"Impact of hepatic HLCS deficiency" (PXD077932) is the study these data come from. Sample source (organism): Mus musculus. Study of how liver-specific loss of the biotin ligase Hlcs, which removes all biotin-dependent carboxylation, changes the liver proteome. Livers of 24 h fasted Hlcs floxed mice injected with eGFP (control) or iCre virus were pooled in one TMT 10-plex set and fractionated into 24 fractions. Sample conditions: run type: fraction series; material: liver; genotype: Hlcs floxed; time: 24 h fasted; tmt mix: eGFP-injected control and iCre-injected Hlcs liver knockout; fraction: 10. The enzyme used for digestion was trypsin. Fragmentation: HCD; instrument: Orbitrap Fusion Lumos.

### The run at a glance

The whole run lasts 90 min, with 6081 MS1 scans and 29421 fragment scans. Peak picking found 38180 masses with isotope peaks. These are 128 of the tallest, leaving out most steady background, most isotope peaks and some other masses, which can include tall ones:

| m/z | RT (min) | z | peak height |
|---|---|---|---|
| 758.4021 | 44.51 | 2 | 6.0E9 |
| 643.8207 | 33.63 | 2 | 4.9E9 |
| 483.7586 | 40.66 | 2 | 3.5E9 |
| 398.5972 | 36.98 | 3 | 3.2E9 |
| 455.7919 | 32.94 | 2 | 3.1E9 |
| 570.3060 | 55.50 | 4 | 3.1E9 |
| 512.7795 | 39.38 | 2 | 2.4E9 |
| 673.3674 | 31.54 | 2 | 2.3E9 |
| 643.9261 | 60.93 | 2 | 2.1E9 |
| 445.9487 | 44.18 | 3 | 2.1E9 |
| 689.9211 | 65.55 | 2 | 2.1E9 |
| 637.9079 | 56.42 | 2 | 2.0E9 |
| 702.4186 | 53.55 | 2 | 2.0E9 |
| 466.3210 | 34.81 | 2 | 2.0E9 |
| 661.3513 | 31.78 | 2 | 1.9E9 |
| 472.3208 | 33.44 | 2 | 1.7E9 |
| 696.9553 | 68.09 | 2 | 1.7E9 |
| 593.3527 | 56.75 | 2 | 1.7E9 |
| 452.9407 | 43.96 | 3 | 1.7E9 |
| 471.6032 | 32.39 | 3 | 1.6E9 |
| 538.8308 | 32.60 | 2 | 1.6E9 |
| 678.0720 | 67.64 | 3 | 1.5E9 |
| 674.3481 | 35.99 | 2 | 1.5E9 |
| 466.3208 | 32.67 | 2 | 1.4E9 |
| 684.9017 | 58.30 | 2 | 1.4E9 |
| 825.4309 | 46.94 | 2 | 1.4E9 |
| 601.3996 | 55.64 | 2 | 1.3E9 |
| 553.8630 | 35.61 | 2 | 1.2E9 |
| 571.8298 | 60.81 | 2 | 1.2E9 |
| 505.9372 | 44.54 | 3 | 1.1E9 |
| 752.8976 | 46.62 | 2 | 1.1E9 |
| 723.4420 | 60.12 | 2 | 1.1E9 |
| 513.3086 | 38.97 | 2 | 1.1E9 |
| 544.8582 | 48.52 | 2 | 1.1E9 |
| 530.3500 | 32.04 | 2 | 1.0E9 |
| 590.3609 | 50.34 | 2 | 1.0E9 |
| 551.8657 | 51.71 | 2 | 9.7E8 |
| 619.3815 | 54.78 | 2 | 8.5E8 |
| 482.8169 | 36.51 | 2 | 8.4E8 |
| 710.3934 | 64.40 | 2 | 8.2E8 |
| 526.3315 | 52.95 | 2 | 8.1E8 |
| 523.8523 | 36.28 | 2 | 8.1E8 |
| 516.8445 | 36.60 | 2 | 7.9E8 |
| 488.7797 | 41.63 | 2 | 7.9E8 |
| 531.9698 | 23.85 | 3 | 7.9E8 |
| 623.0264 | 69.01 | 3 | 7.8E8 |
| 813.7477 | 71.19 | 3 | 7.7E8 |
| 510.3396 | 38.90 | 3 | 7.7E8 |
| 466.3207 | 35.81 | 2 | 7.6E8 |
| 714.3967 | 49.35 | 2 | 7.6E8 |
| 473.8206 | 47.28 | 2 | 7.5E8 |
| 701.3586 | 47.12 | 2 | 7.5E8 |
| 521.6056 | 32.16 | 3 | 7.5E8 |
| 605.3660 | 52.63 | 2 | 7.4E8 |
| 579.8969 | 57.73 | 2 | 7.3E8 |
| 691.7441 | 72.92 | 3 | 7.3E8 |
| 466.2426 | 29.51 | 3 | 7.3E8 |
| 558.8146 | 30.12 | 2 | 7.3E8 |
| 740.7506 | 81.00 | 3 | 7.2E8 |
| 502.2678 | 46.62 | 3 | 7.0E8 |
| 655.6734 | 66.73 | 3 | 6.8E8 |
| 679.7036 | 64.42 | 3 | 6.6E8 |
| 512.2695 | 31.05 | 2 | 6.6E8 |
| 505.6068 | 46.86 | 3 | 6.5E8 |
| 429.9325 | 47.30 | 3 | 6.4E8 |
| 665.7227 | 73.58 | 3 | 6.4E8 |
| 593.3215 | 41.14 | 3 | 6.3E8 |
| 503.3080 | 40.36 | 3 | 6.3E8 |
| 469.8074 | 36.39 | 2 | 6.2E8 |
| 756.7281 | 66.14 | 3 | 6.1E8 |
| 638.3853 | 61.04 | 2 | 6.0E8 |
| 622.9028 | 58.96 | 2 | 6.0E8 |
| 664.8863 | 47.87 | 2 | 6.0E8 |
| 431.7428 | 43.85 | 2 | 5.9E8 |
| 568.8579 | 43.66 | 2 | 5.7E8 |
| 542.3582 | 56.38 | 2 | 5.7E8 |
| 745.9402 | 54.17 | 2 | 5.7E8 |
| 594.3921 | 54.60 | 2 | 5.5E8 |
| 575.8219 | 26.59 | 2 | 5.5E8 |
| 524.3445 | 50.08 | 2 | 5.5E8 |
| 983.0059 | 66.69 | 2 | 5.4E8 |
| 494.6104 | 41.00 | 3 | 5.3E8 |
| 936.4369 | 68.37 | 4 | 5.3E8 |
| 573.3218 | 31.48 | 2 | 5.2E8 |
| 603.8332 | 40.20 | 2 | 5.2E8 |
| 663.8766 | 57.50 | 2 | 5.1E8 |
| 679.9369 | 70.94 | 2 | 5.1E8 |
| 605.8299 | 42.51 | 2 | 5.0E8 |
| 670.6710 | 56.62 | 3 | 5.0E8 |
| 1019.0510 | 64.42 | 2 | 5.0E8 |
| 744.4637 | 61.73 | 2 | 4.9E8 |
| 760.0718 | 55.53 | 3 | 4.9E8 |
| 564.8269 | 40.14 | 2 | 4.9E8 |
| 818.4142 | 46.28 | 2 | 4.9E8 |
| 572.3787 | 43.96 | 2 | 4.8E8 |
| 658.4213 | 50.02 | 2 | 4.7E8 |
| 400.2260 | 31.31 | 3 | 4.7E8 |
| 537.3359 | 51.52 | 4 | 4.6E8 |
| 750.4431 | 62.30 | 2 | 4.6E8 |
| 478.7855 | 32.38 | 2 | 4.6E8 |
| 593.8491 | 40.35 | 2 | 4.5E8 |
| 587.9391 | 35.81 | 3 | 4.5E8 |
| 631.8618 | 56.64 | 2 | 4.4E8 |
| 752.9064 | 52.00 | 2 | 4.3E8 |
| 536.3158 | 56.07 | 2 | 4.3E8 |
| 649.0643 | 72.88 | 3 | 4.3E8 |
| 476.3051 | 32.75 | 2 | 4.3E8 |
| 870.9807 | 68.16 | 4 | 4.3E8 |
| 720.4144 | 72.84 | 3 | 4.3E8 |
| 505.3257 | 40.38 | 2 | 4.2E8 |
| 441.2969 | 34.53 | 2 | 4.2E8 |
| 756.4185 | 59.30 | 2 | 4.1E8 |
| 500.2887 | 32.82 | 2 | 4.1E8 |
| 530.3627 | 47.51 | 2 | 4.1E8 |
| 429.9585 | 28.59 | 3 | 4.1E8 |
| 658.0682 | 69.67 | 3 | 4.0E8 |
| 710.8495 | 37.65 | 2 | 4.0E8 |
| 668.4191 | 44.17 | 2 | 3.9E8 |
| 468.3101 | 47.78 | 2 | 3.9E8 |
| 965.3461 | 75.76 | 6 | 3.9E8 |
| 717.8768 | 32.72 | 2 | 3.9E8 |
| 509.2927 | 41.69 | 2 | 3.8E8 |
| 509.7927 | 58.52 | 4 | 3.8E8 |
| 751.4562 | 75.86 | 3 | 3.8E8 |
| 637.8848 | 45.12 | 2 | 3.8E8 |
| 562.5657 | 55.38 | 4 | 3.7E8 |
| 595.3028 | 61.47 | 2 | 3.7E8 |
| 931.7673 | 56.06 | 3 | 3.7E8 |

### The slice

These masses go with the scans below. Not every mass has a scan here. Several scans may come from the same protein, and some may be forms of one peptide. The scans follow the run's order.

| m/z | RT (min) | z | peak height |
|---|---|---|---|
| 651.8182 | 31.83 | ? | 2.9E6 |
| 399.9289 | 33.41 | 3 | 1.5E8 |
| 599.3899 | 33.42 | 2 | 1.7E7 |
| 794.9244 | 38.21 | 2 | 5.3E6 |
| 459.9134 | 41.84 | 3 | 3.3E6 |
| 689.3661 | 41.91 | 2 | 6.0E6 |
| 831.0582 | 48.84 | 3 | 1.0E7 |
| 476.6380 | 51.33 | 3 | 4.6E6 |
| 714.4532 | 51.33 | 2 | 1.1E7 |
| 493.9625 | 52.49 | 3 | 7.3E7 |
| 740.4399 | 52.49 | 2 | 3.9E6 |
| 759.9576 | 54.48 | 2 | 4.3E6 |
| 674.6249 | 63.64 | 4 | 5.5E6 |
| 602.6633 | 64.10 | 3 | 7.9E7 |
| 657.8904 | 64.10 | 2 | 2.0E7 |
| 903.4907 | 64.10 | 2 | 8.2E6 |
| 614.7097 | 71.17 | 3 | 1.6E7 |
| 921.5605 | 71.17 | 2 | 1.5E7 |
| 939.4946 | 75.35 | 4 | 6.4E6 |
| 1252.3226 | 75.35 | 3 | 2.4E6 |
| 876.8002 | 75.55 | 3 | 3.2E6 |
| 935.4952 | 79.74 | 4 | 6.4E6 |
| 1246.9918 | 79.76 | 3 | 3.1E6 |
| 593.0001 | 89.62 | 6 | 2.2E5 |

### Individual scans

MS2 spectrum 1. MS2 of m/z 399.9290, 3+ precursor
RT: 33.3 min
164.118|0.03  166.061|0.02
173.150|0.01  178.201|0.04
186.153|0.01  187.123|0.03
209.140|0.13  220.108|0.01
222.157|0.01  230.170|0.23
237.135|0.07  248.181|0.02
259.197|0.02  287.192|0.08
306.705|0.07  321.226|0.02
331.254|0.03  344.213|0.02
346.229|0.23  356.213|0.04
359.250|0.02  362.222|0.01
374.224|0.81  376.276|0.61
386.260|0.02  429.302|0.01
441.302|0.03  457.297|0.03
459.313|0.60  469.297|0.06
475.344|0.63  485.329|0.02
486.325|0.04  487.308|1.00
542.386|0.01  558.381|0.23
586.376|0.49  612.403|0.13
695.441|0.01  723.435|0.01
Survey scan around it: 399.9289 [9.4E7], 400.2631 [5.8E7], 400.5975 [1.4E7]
First choice: (tmt)-GSLVHVK(tmt), probability 99%
Protein: Pyrethroid hydrolase Ces2e (Ces2e, Q8BK48)
Labelled peaks: 209.14 int(VH-CO); 230.17 cleaved tag; 237.14 int(VH); 259.20 a1; 287.19 b1; 306.71 y3^2; 346.23 a2; 356.21 b2-H2O; 359.25 y1-NH3; 362.22 b5^2; 374.22 b2; 376.28 y1; 459.31 a3; 469.30 b3-H2O; 475.34 y2; 487.31 b3; 558.38 a4; 586.38 b4; 612.40 y3; 695.44 a5; 723.44 b5

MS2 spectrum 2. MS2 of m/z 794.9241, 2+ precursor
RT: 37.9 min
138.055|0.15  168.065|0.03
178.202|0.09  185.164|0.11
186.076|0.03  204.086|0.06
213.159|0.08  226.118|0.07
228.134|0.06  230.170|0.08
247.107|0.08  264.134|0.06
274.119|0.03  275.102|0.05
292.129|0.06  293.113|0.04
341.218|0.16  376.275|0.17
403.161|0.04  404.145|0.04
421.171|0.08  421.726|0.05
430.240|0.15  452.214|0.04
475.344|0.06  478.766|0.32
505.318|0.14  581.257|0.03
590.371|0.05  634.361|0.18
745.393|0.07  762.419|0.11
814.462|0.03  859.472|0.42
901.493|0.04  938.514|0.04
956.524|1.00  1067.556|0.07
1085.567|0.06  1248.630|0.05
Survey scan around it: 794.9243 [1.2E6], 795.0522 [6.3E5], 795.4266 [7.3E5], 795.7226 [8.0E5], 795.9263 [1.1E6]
First choice: LVQYEPPQEEK(tmt), probability 99%
Protein: c-Myc-binding protein (Mycbp, Q9EQS3)
Labelled peaks: 185.16 a2; 213.16 b2; 226.12 int(PQ); 228.13 int(VQ); 230.17 cleaved tag; 264.13 int(QY-CO); 275.10 int(YE-H2O); 292.13 int(QY); 293.11 int(YE); 341.22 b3; 376.28 y1; 403.16 int(QYE-H2O); 421.17 int(QYE); 421.73 y5-NH3^2; 430.24 y5^2; 452.21 int(EPPQ); 478.77 y6^2; 505.32 y2; 581.26 int(PPQEE); 634.36 y3; 745.39 y4-NH3; 762.42 y4; 859.47 y5; 938.51 y6-H2O; 956.52 y6; 1067.56 y7-H2O; 1085.57 y7; 1248.63 y8

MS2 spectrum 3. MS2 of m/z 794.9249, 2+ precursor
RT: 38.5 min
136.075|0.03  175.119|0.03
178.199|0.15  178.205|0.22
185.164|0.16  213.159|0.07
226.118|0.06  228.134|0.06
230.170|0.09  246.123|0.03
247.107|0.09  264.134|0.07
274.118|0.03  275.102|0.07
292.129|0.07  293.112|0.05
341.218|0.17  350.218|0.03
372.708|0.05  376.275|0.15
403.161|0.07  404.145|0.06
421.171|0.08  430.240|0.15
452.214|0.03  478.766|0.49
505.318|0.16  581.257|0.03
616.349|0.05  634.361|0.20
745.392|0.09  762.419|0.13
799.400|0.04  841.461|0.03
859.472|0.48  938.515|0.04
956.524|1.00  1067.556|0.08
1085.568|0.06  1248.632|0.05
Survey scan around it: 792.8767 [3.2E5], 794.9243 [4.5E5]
The same precursor as scan 2. Shared peaks include that scan's y3, y4, y5, y5^2, y6, y6^2, y7 and y8.
First choice: LVQYEPPQEEK(tmt), probability 99%
Protein: c-Myc-binding protein (Mycbp, Q9EQS3)
Labelled peaks: 136.08 imm(Y); 185.16 a2; 213.16 b2; 226.12 int(PQ); 228.13 int(VQ); 230.17 cleaved tag; 264.13 int(QY-CO); 275.10 int(YE-H2O); 292.13 int(QY); 293.11 int(YE); 341.22 b3; 376.28 y1; 403.16 int(QYE-H2O); 421.17 int(QYE); 430.24 y5^2; 452.21 int(EPPQ); 478.77 y6^2; 505.32 y2; 581.26 int(PPQEE); 616.35 y3-H2O; 634.36 y3; 745.39 y4-NH3; 762.42 y4; 841.46 y5-H2O; 859.47 y5; 938.52 y6-H2O; 956.52 y6; 1067.56 y7-H2O; 1085.57 y7; 1248.63 y8

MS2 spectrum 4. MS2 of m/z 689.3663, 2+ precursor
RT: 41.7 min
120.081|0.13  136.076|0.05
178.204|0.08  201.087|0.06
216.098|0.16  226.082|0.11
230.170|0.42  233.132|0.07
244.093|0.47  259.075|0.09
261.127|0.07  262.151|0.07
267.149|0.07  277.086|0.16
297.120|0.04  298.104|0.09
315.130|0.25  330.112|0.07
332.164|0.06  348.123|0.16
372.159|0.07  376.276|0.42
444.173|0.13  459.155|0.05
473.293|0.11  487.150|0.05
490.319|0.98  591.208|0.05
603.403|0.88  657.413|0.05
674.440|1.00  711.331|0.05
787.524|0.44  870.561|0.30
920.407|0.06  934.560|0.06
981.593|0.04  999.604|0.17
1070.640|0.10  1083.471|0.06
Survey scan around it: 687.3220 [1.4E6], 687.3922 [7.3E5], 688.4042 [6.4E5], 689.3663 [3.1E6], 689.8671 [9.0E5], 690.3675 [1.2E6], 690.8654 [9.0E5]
First choice: NEAEM(ox)LAINK(tmt), probability 99%
Protein: Pyrethroid hydrolase Ces2e (Ces2e, Q8BK48)
Labelled peaks: 201.09 int(EA); 216.10 a2; 226.08 b2-H2O; 230.17 cleaved tag; 233.13 int(M(ox)L-CO); 244.09 b2; 259.08 int(EM(ox)-H2O); 261.13 int(M(ox)L); 277.09 int(EM(ox)); 297.12 b3-H2O; 298.10 b3-NH3; 315.13 b3; 330.11 int(AEM(ox)-H2O); 332.16 int(M(ox)LA); 348.12 int(AEM(ox)); 376.28 y1; 444.17 b4; 473.29 y2-NH3; 490.32 y2; 591.21 b5; 603.40 y3; 657.41 y4-NH3; 674.44 y4; 711.33 b7-CH4SO; 787.52 y5; 870.56 y6-CH4SO; 934.56 y6; 999.60 y7-CH4SO; 1070.64 y8-CH4SO

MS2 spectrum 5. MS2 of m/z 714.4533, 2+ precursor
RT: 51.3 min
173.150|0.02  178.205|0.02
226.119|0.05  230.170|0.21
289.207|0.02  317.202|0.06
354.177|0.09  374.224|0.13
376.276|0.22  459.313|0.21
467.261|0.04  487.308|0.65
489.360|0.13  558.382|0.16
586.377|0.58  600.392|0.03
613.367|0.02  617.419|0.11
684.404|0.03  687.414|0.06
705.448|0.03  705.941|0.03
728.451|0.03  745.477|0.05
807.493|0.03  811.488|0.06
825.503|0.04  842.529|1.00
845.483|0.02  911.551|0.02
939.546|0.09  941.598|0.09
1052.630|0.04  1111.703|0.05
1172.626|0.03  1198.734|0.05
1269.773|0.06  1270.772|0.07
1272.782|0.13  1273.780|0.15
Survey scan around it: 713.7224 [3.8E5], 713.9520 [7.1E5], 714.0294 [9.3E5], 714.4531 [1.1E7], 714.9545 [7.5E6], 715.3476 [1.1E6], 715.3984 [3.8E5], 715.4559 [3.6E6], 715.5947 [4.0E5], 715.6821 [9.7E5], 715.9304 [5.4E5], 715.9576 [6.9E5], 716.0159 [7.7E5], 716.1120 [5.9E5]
First choice: (tmt)-SGLVPQQIK(tmt), probability 99%
Protein: Vigilin (Hdlbp, Q8VDJ3)
Labelled peaks: 226.12 int(PQ); 230.17 cleaved tag; 289.21 a1; 317.20 b1; 354.18 int(PQQ); 374.22 b2; 376.28 y1; 459.31 a3; 467.26 int(PQQI); 487.31 b3; 489.36 y2; 558.38 a4; 586.38 b4; 600.39 y3-NH3; 617.42 y3; 705.45 p-H2O^2; 705.94 p-NH3^2; 728.45 y4-NH3; 745.48 y4; 811.49 b6; 825.50 y5-NH3; 842.53 y5; 911.55 a7; 939.55 b7; 941.60 y6; 1052.63 b8; 1111.70 y8

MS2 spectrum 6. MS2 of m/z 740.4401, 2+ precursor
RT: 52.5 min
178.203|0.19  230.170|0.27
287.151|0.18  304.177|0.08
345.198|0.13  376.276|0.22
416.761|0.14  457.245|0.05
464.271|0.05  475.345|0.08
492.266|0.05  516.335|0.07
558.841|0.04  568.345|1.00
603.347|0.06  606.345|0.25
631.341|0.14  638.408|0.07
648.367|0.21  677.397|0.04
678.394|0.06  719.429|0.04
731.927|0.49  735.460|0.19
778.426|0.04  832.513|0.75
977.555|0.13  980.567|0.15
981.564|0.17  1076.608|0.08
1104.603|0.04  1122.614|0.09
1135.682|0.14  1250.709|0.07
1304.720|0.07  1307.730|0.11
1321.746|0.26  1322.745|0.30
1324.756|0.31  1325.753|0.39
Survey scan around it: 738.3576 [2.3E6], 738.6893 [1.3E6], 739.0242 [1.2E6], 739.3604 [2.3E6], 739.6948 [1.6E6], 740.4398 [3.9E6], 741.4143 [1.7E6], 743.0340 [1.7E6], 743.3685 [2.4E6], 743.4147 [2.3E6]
First choice: (tmt)-DFRPPYVK(tmt), probability 99%
Protein: Pyrethroid hydrolase Ces2e (Ces2e, Q8BK48)
Labelled peaks: 230.17 cleaved tag; 304.18 int(FR); 345.20 b1; 376.28 y1; 416.76 y5^2; 457.25 int(PPYV); 464.27 a2; 475.35 y2; 492.27 b2; 568.35 y7^2; 631.34 b3-NH3; 638.41 y3; 648.37 b3; 731.93 p-NH3^2; 735.46 y4; 832.51 y5; 1076.61 a7; 1104.60 b7; 1135.68 y7

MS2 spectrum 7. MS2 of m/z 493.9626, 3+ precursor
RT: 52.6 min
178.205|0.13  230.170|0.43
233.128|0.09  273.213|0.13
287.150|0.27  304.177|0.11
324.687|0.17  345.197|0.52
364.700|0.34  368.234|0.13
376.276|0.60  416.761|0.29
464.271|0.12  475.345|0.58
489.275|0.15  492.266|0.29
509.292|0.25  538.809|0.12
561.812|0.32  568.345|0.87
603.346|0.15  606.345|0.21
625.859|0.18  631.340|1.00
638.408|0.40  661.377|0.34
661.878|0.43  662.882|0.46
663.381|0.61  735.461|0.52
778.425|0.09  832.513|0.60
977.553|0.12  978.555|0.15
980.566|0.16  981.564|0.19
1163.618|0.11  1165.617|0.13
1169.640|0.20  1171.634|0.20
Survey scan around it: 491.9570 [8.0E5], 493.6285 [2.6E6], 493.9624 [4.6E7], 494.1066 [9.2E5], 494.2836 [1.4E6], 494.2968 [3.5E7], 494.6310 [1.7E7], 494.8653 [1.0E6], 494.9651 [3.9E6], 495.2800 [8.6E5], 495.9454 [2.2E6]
Same neutral mass as scan 6, in a different charge state and at about the same time. The peaks in common include that scan's b2, y1, y2, y3, y4, y5, y5^2 and y7^2.
First choice: (tmt)-DFRPPYVK(tmt), probability 99%
Protein: Pyrethroid hydrolase Ces2e (Ces2e, Q8BK48)
Labelled peaks: 230.17 cleaved tag; 304.18 int(FR); 324.69 b3^2; 345.20 b1; 364.70 b4-NH3^2; 368.23 y4^2; 376.28 y1; 416.76 y5^2; 464.27 a2; 475.35 y2; 492.27 b2; 568.35 y7^2; 631.34 b3-NH3; 638.41 y3; 735.46 y4; 832.51 y5

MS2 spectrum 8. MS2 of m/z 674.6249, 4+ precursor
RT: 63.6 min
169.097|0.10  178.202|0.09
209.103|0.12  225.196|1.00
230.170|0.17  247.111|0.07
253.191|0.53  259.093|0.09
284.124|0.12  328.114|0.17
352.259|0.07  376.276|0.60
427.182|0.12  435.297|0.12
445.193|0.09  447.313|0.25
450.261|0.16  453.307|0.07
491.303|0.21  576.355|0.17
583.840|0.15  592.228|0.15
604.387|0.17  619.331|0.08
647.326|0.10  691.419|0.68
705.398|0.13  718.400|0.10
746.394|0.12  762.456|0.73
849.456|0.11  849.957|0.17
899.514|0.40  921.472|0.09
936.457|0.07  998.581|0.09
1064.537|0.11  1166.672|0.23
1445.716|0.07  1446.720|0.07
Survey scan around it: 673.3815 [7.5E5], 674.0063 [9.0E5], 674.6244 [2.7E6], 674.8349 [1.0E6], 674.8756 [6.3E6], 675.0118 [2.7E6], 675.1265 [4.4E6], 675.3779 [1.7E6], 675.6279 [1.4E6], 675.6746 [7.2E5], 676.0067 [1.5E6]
First choice: not identified

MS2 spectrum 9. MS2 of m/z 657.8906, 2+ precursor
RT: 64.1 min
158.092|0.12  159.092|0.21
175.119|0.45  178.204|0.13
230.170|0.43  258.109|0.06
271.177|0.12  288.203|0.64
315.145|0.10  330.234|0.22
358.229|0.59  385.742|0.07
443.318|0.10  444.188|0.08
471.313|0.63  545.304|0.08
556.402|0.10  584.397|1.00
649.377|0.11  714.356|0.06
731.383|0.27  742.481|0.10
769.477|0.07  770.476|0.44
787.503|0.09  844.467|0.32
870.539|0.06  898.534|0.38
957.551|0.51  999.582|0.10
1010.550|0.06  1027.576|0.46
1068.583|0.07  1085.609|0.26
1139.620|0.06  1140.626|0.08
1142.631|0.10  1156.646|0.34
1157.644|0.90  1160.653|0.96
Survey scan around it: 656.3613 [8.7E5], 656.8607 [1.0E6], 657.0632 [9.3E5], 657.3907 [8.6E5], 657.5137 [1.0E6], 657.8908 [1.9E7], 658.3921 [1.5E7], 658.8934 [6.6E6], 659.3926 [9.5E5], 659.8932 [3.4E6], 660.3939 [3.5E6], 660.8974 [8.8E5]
First choice: (tmt)-QLLWQELR, probability 99%
Protein: Proline dehydrogenase 1, mitochondrial (Prodh, Q9WU79)
Labelled peaks: 158.09 y1-NH3; 159.09 imm(W); 175.12 y1; 230.17 cleaved tag; 258.11 int(QE); 271.18 y2-NH3; 288.20 y2; 315.15 int(WQ); 330.23 a1; 358.23 b1; 443.32 a2; 444.19 int(WQE); 471.31 b2; 545.30 y4; 556.40 a3; 584.40 b3; 649.38 p-NH3^2; 714.36 y5-NH3; 731.38 y5; 742.48 a4; 770.48 b4; 844.47 y6; 870.54 a5; 898.53 b5; 957.55 y7; 999.58 a6; 1010.55 b6-NH3; 1027.58 b6

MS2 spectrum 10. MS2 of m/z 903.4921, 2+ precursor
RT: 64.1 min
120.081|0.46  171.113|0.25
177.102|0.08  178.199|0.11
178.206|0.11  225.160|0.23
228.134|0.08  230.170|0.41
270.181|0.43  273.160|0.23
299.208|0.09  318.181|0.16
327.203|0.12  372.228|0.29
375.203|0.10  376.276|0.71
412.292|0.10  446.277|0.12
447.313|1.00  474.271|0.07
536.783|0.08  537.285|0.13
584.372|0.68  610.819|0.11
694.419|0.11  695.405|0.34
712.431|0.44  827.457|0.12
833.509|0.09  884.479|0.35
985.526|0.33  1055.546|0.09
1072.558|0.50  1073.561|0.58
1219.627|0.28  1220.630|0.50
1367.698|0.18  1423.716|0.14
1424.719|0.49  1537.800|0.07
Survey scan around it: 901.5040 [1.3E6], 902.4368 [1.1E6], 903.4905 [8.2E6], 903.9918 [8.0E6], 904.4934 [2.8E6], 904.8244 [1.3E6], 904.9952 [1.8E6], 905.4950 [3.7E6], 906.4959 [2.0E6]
First choice: LGVLGFFSTGDQHAK(tmt), probability 99%
Protein: Pyrethroid hydrolase Ces2e (Ces2e, Q8BK48)
Labelled peaks: 120.08 imm(F); 171.11 b2; 230.17 cleaved tag; 270.18 b3; 318.18 int(LGF); 327.20 int(GVLG); 376.28 y1; 447.31 y2; 536.78 y8^2; 584.37 y3; 694.42 y4-H2O; 695.41 y4-NH3; 712.43 y4; 827.46 y5; 884.48 y6; 985.53 y7; 1072.56 y8; 1073.56 y8 M+1; 1219.63 y9; 1423.72 y11

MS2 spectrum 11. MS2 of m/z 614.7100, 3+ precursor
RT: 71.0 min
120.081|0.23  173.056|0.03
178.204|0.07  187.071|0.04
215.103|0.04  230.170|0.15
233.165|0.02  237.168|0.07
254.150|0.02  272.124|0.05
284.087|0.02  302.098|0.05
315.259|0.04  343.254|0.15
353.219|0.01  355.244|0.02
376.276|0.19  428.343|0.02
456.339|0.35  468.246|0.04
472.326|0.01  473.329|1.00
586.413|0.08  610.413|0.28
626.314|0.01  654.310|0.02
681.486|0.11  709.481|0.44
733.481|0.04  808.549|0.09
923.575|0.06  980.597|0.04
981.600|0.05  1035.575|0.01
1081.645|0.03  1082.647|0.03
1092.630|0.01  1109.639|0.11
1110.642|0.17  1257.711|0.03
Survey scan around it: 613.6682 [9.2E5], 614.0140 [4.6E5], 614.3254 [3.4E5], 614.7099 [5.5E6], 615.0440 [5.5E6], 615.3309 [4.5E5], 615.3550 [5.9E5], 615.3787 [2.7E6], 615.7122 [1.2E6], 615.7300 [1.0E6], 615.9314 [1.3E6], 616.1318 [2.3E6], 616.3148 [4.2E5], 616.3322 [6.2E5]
First choice: (tmt)-IIPGVVDGEFLPK(tmt), probability 99%
Protein: Pyrethroid hydrolase Ces2e (Ces2e, Q8BK48)
Labelled peaks: 120.08 imm(F); 173.06 int(DG); 187.07 int(GE); 215.10 int(VD); 230.17 cleaved tag; 237.17 y2^2; 254.15 int(PGV); 272.12 int(VDG); 284.09 int(DGE-H2O); 302.10 int(DGE); 315.26 a1; 343.25 b1; 353.22 int(PGVV); 376.28 y1; 428.34 a2; 456.34 b2; 468.25 int(PGVVD); 473.33 y2; 586.41 y3; 610.41 b4; 681.49 a5; 709.48 b5; 733.48 y4; 808.55 b6; 923.58 b7; 980.60 b8; 1081.65 a9; 1082.65 a9 M+1; 1109.64 b9

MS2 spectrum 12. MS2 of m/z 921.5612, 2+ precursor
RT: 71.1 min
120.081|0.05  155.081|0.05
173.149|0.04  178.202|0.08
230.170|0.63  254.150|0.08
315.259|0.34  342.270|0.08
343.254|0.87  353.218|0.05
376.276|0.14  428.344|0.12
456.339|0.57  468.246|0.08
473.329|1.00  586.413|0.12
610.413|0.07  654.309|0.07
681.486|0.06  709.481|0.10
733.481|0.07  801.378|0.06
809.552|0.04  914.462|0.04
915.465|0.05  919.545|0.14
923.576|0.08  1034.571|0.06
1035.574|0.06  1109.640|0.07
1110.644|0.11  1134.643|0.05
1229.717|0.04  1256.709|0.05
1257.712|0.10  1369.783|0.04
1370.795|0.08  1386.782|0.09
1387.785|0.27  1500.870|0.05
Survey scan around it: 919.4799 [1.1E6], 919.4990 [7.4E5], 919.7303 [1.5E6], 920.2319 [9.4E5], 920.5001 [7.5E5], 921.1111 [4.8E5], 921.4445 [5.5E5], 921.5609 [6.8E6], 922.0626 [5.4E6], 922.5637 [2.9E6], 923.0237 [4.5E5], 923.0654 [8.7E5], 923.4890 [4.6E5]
The same neutral mass as scan 11, at another charge and at about the same time. The peaks in common include scan 11's b4, b5, b7, b9, y1, y2, y3 and y4.
First choice: (tmt)-IIPGVVDGEFLPK(tmt), probability 99%
Protein: Pyrethroid hydrolase Ces2e (Ces2e, Q8BK48)
Labelled peaks: 120.08 imm(F); 155.08 int(PG); 230.17 cleaved tag; 254.15 int(PGV); 315.26 a1; 343.25 b1; 353.22 int(PGVV); 376.28 y1; 428.34 a2; 456.34 b2; 468.25 int(PGVVD); 473.33 y2; 586.41 y3; 610.41 b4; 681.49 a5; 709.48 b5; 733.48 y4; 919.55 y6; 923.58 b7; 1034.57 y7; 1035.57 y7 M+1; 1109.64 b9; 1256.71 b10; 1369.78 b11; 1386.78 y11

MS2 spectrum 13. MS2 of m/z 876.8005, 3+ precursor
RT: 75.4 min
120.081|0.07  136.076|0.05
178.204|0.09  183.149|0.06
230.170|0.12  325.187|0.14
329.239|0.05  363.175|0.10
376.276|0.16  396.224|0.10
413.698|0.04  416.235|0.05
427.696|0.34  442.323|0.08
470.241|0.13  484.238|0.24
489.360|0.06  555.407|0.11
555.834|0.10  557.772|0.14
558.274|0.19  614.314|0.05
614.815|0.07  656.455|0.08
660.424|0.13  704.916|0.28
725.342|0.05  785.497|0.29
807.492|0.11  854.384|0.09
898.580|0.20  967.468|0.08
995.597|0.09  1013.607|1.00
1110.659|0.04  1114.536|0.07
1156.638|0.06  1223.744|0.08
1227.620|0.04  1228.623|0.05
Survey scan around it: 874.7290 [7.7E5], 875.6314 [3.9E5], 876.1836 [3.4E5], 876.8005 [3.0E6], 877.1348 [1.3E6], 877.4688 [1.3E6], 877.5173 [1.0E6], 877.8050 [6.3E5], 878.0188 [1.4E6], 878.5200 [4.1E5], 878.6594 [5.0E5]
First choice: (tmt)-ADHGDEIFLVFGYQFGNIK(tmt), probability 99%
Protein: Pyrethroid hydrolase Ces2e (Ces2e, Q8BK48)
Labelled peaks: 120.08 imm(F); 136.08 imm(Y); 230.17 cleaved tag; 363.18 b5^2; 376.28 y1; 416.24 b2; 427.70 b6^2; 484.24 b7^2; 489.36 y2; 557.77 b8^2; 558.27 b8^2 M+1; 614.31 b9^2; 614.82 b9^2 M+1; 660.42 y4; 725.34 b5; 807.49 y5; 854.38 b6; 967.47 b7; 1114.54 b8; 1227.62 b9; 1228.62 b9 M+1

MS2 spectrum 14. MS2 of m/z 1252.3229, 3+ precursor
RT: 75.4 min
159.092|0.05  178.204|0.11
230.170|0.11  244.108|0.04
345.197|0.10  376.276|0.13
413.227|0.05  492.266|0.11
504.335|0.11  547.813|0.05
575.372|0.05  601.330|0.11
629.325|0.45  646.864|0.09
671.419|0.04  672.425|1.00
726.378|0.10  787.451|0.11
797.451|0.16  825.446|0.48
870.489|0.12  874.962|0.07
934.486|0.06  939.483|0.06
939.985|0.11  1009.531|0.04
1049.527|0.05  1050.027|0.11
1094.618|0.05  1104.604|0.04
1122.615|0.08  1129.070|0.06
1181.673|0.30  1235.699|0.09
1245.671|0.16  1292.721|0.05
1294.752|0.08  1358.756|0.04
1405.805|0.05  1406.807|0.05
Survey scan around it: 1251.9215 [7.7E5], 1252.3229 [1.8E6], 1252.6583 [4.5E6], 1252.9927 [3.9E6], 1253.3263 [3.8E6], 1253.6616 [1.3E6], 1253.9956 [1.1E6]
First choice: (tmt)-DFHPVPSIIGINNDEYGWILPTIM(ox)DPAQK(tmt), probability 99%
Protein: Pyrethroid hydrolase Ces2e (Ces2e, Q8BK48)
Labelled peaks: 159.09 imm(W); 230.17 cleaved tag; 244.11 int(GW); 345.20 b1; 376.28 y1; 413.23 b5^2; 492.27 b2; 504.34 y2; 575.37 y3; 601.33 a3; 629.33 b3; 646.86 b10^2; 672.43 y4; 726.38 b4; 787.45 y5; 797.45 a5; 825.45 b5; 870.49 y6-CH4SO; 874.96 b14^2; 934.49 y6; 939.48 b15^2; 939.99 b15^2 M+1; 1009.53 b7; 1049.53 b17^2; 1050.03 b17^2 M+1; 1094.62 a8; 1104.60 b8-H2O; 1122.62 b8; 1181.67 y9-CH4SO; 1235.70 b9; 1245.67 y9; 1292.72 b10; 1294.75 y10-CH4SO; 1358.76 y10; 1405.81 b11; 1406.81 b11 M+1

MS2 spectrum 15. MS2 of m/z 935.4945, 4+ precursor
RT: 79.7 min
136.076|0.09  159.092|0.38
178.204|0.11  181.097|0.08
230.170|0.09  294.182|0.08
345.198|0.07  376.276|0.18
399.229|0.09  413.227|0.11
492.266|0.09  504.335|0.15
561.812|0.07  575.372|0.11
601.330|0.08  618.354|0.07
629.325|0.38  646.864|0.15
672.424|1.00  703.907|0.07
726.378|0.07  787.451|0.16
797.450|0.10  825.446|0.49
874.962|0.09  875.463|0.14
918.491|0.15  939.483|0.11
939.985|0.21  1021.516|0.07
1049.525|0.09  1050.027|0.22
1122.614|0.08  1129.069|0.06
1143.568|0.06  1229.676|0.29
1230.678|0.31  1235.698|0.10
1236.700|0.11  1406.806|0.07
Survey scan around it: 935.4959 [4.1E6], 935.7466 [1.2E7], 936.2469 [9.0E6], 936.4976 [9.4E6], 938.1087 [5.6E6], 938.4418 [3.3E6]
Against scan 14, the neutral mass is about 16.00 Da lighter. The peaks in common include that scan's b14^2, b15^2, b17^2, y1, y2, y3, y4 and y5. Shifted by that mass: scan 14's y6 to 918.49, y9 to 1229.68.
First choice: (tmt)-DFHPVPSIIGINNDEYGWILPTIMDPAQK(tmt), probability 99%
Protein: Pyrethroid hydrolase Ces2e (Ces2e, Q8BK48)
Labelled peaks: 136.08 imm(Y); 159.09 imm(W); 230.17 cleaved tag; 294.18 int(PVP); 345.20 b1; 376.28 y1; 413.23 b5^2; 492.27 b2; 504.34 y2; 561.81 b8^2; 575.37 y3; 601.33 a3; 618.35 b9^2; 629.33 b3; 646.86 b10^2; 672.42 y4; 726.38 b4; 787.45 y5; 797.45 a5; 825.45 b5; 874.96 b14^2; 875.46 b14^2 M+1; 918.49 y6; 939.48 b15^2; 939.99 b15^2 M+1; 1049.53 b17^2; 1122.61 b8; 1229.68 y9; 1230.68 y9 M+1; 1235.70 b9; 1236.70 b9 M+1

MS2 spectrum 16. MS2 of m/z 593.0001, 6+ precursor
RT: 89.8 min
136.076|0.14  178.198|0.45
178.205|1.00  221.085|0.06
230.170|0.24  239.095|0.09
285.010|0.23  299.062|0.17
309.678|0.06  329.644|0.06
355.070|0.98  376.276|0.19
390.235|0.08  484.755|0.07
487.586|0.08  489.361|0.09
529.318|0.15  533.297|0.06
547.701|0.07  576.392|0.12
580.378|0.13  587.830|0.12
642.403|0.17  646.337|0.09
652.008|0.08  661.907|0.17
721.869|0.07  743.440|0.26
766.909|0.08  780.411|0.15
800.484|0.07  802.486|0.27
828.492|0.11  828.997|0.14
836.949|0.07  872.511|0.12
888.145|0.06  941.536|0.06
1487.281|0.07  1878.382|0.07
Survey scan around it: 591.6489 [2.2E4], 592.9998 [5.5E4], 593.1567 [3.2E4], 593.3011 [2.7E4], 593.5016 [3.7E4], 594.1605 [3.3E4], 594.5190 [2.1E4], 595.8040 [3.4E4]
First choice: (tmt)-DLALHQTGHNSGVIHSGIYYK(tmt)PESLK(tmt) with an M+1 precursor, probability 99%
Protein: L-2-hydroxyglutarate dehydrogenase, mitochondrial (L2hgdh, Q91YP0)
Labelled peaks: 136.08 imm(Y); 230.17 cleaved tag; 376.28 y1; 390.24 b5^2; 487.59 b12^3; 489.36 y2; 529.32 b3; 533.30 b8^2; 576.39 y3; 580.38 y6^2; 642.40 b4; 652.01 b17^3; 661.91 y7^2; 721.87 b12-H2O^2; 743.44 y8^2; 780.41 b13^2; 802.49 y5; 828.49 y10^2; 829.00 y10^2 M+1; 836.95 b14^2

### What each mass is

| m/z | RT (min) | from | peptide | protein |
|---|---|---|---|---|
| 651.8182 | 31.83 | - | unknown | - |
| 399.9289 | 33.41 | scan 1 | (tmt)-GSLVHVK(tmt) | Ces2e |
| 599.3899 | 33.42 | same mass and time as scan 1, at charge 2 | (tmt)-GSLVHVK(tmt) | Ces2e |
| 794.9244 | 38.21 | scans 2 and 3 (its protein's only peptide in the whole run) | LVQYEPPQEEK(tmt) | Mycbp (rests on one peptide) |
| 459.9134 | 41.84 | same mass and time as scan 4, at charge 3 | NEAEM(ox)LAINK(tmt) | Ces2e |
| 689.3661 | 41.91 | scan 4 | NEAEM(ox)LAINK(tmt) | Ces2e |
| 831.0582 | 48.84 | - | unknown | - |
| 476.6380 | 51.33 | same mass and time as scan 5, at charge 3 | (tmt)-SGLVPQQIK(tmt) | Hdlbp |
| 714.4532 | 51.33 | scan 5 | (tmt)-SGLVPQQIK(tmt) | Hdlbp |
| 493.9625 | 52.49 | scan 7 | (tmt)-DFRPPYVK(tmt) | Ces2e |
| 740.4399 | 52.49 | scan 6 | (tmt)-DFRPPYVK(tmt) | Ces2e |
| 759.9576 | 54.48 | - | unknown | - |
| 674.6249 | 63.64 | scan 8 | unknown | - |
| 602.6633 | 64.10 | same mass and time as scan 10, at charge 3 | LGVLGFFSTGDQHAK(tmt) | Ces2e |
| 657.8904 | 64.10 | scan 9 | (tmt)-QLLWQELR | Prodh |
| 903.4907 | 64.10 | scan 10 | LGVLGFFSTGDQHAK(tmt) | Ces2e |
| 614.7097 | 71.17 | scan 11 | (tmt)-IIPGVVDGEFLPK(tmt) | Ces2e |
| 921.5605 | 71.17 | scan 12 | (tmt)-IIPGVVDGEFLPK(tmt) | Ces2e |
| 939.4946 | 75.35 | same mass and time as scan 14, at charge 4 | (tmt)-DFHPVPSIIGINNDEYGWILPTIM(ox)DPAQK(tmt) | Ces2e |
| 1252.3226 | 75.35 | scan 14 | (tmt)-DFHPVPSIIGINNDEYGWILPTIM(ox)DPAQK(tmt) | Ces2e |
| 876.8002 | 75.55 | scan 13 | (tmt)-ADHGDEIFLVFGYQFGNIK(tmt) | Ces2e |
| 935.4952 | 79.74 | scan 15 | (tmt)-DFHPVPSIIGINNDEYGWILPTIMDPAQK(tmt) | Ces2e |
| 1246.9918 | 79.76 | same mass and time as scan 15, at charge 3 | (tmt)-DFHPVPSIIGINNDEYGWILPTIMDPAQK(tmt) | Ces2e |
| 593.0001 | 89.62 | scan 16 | (tmt)-DLALHQTGHNSGVIHSGIYYK(tmt)PESLK(tmt) with an M+1 precursor | L2hgdh |

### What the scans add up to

- Scans 1, 4, 6, 7, 10, 11, 12, 13, 14 and 15: 7 peptides of Pyrethroid hydrolase Ces2e (Ces2e, Q8BK48). These scans cover residues 43-49, 179-193, 296-305, 309-321, 331-359 and 447-473 of its 559 residues.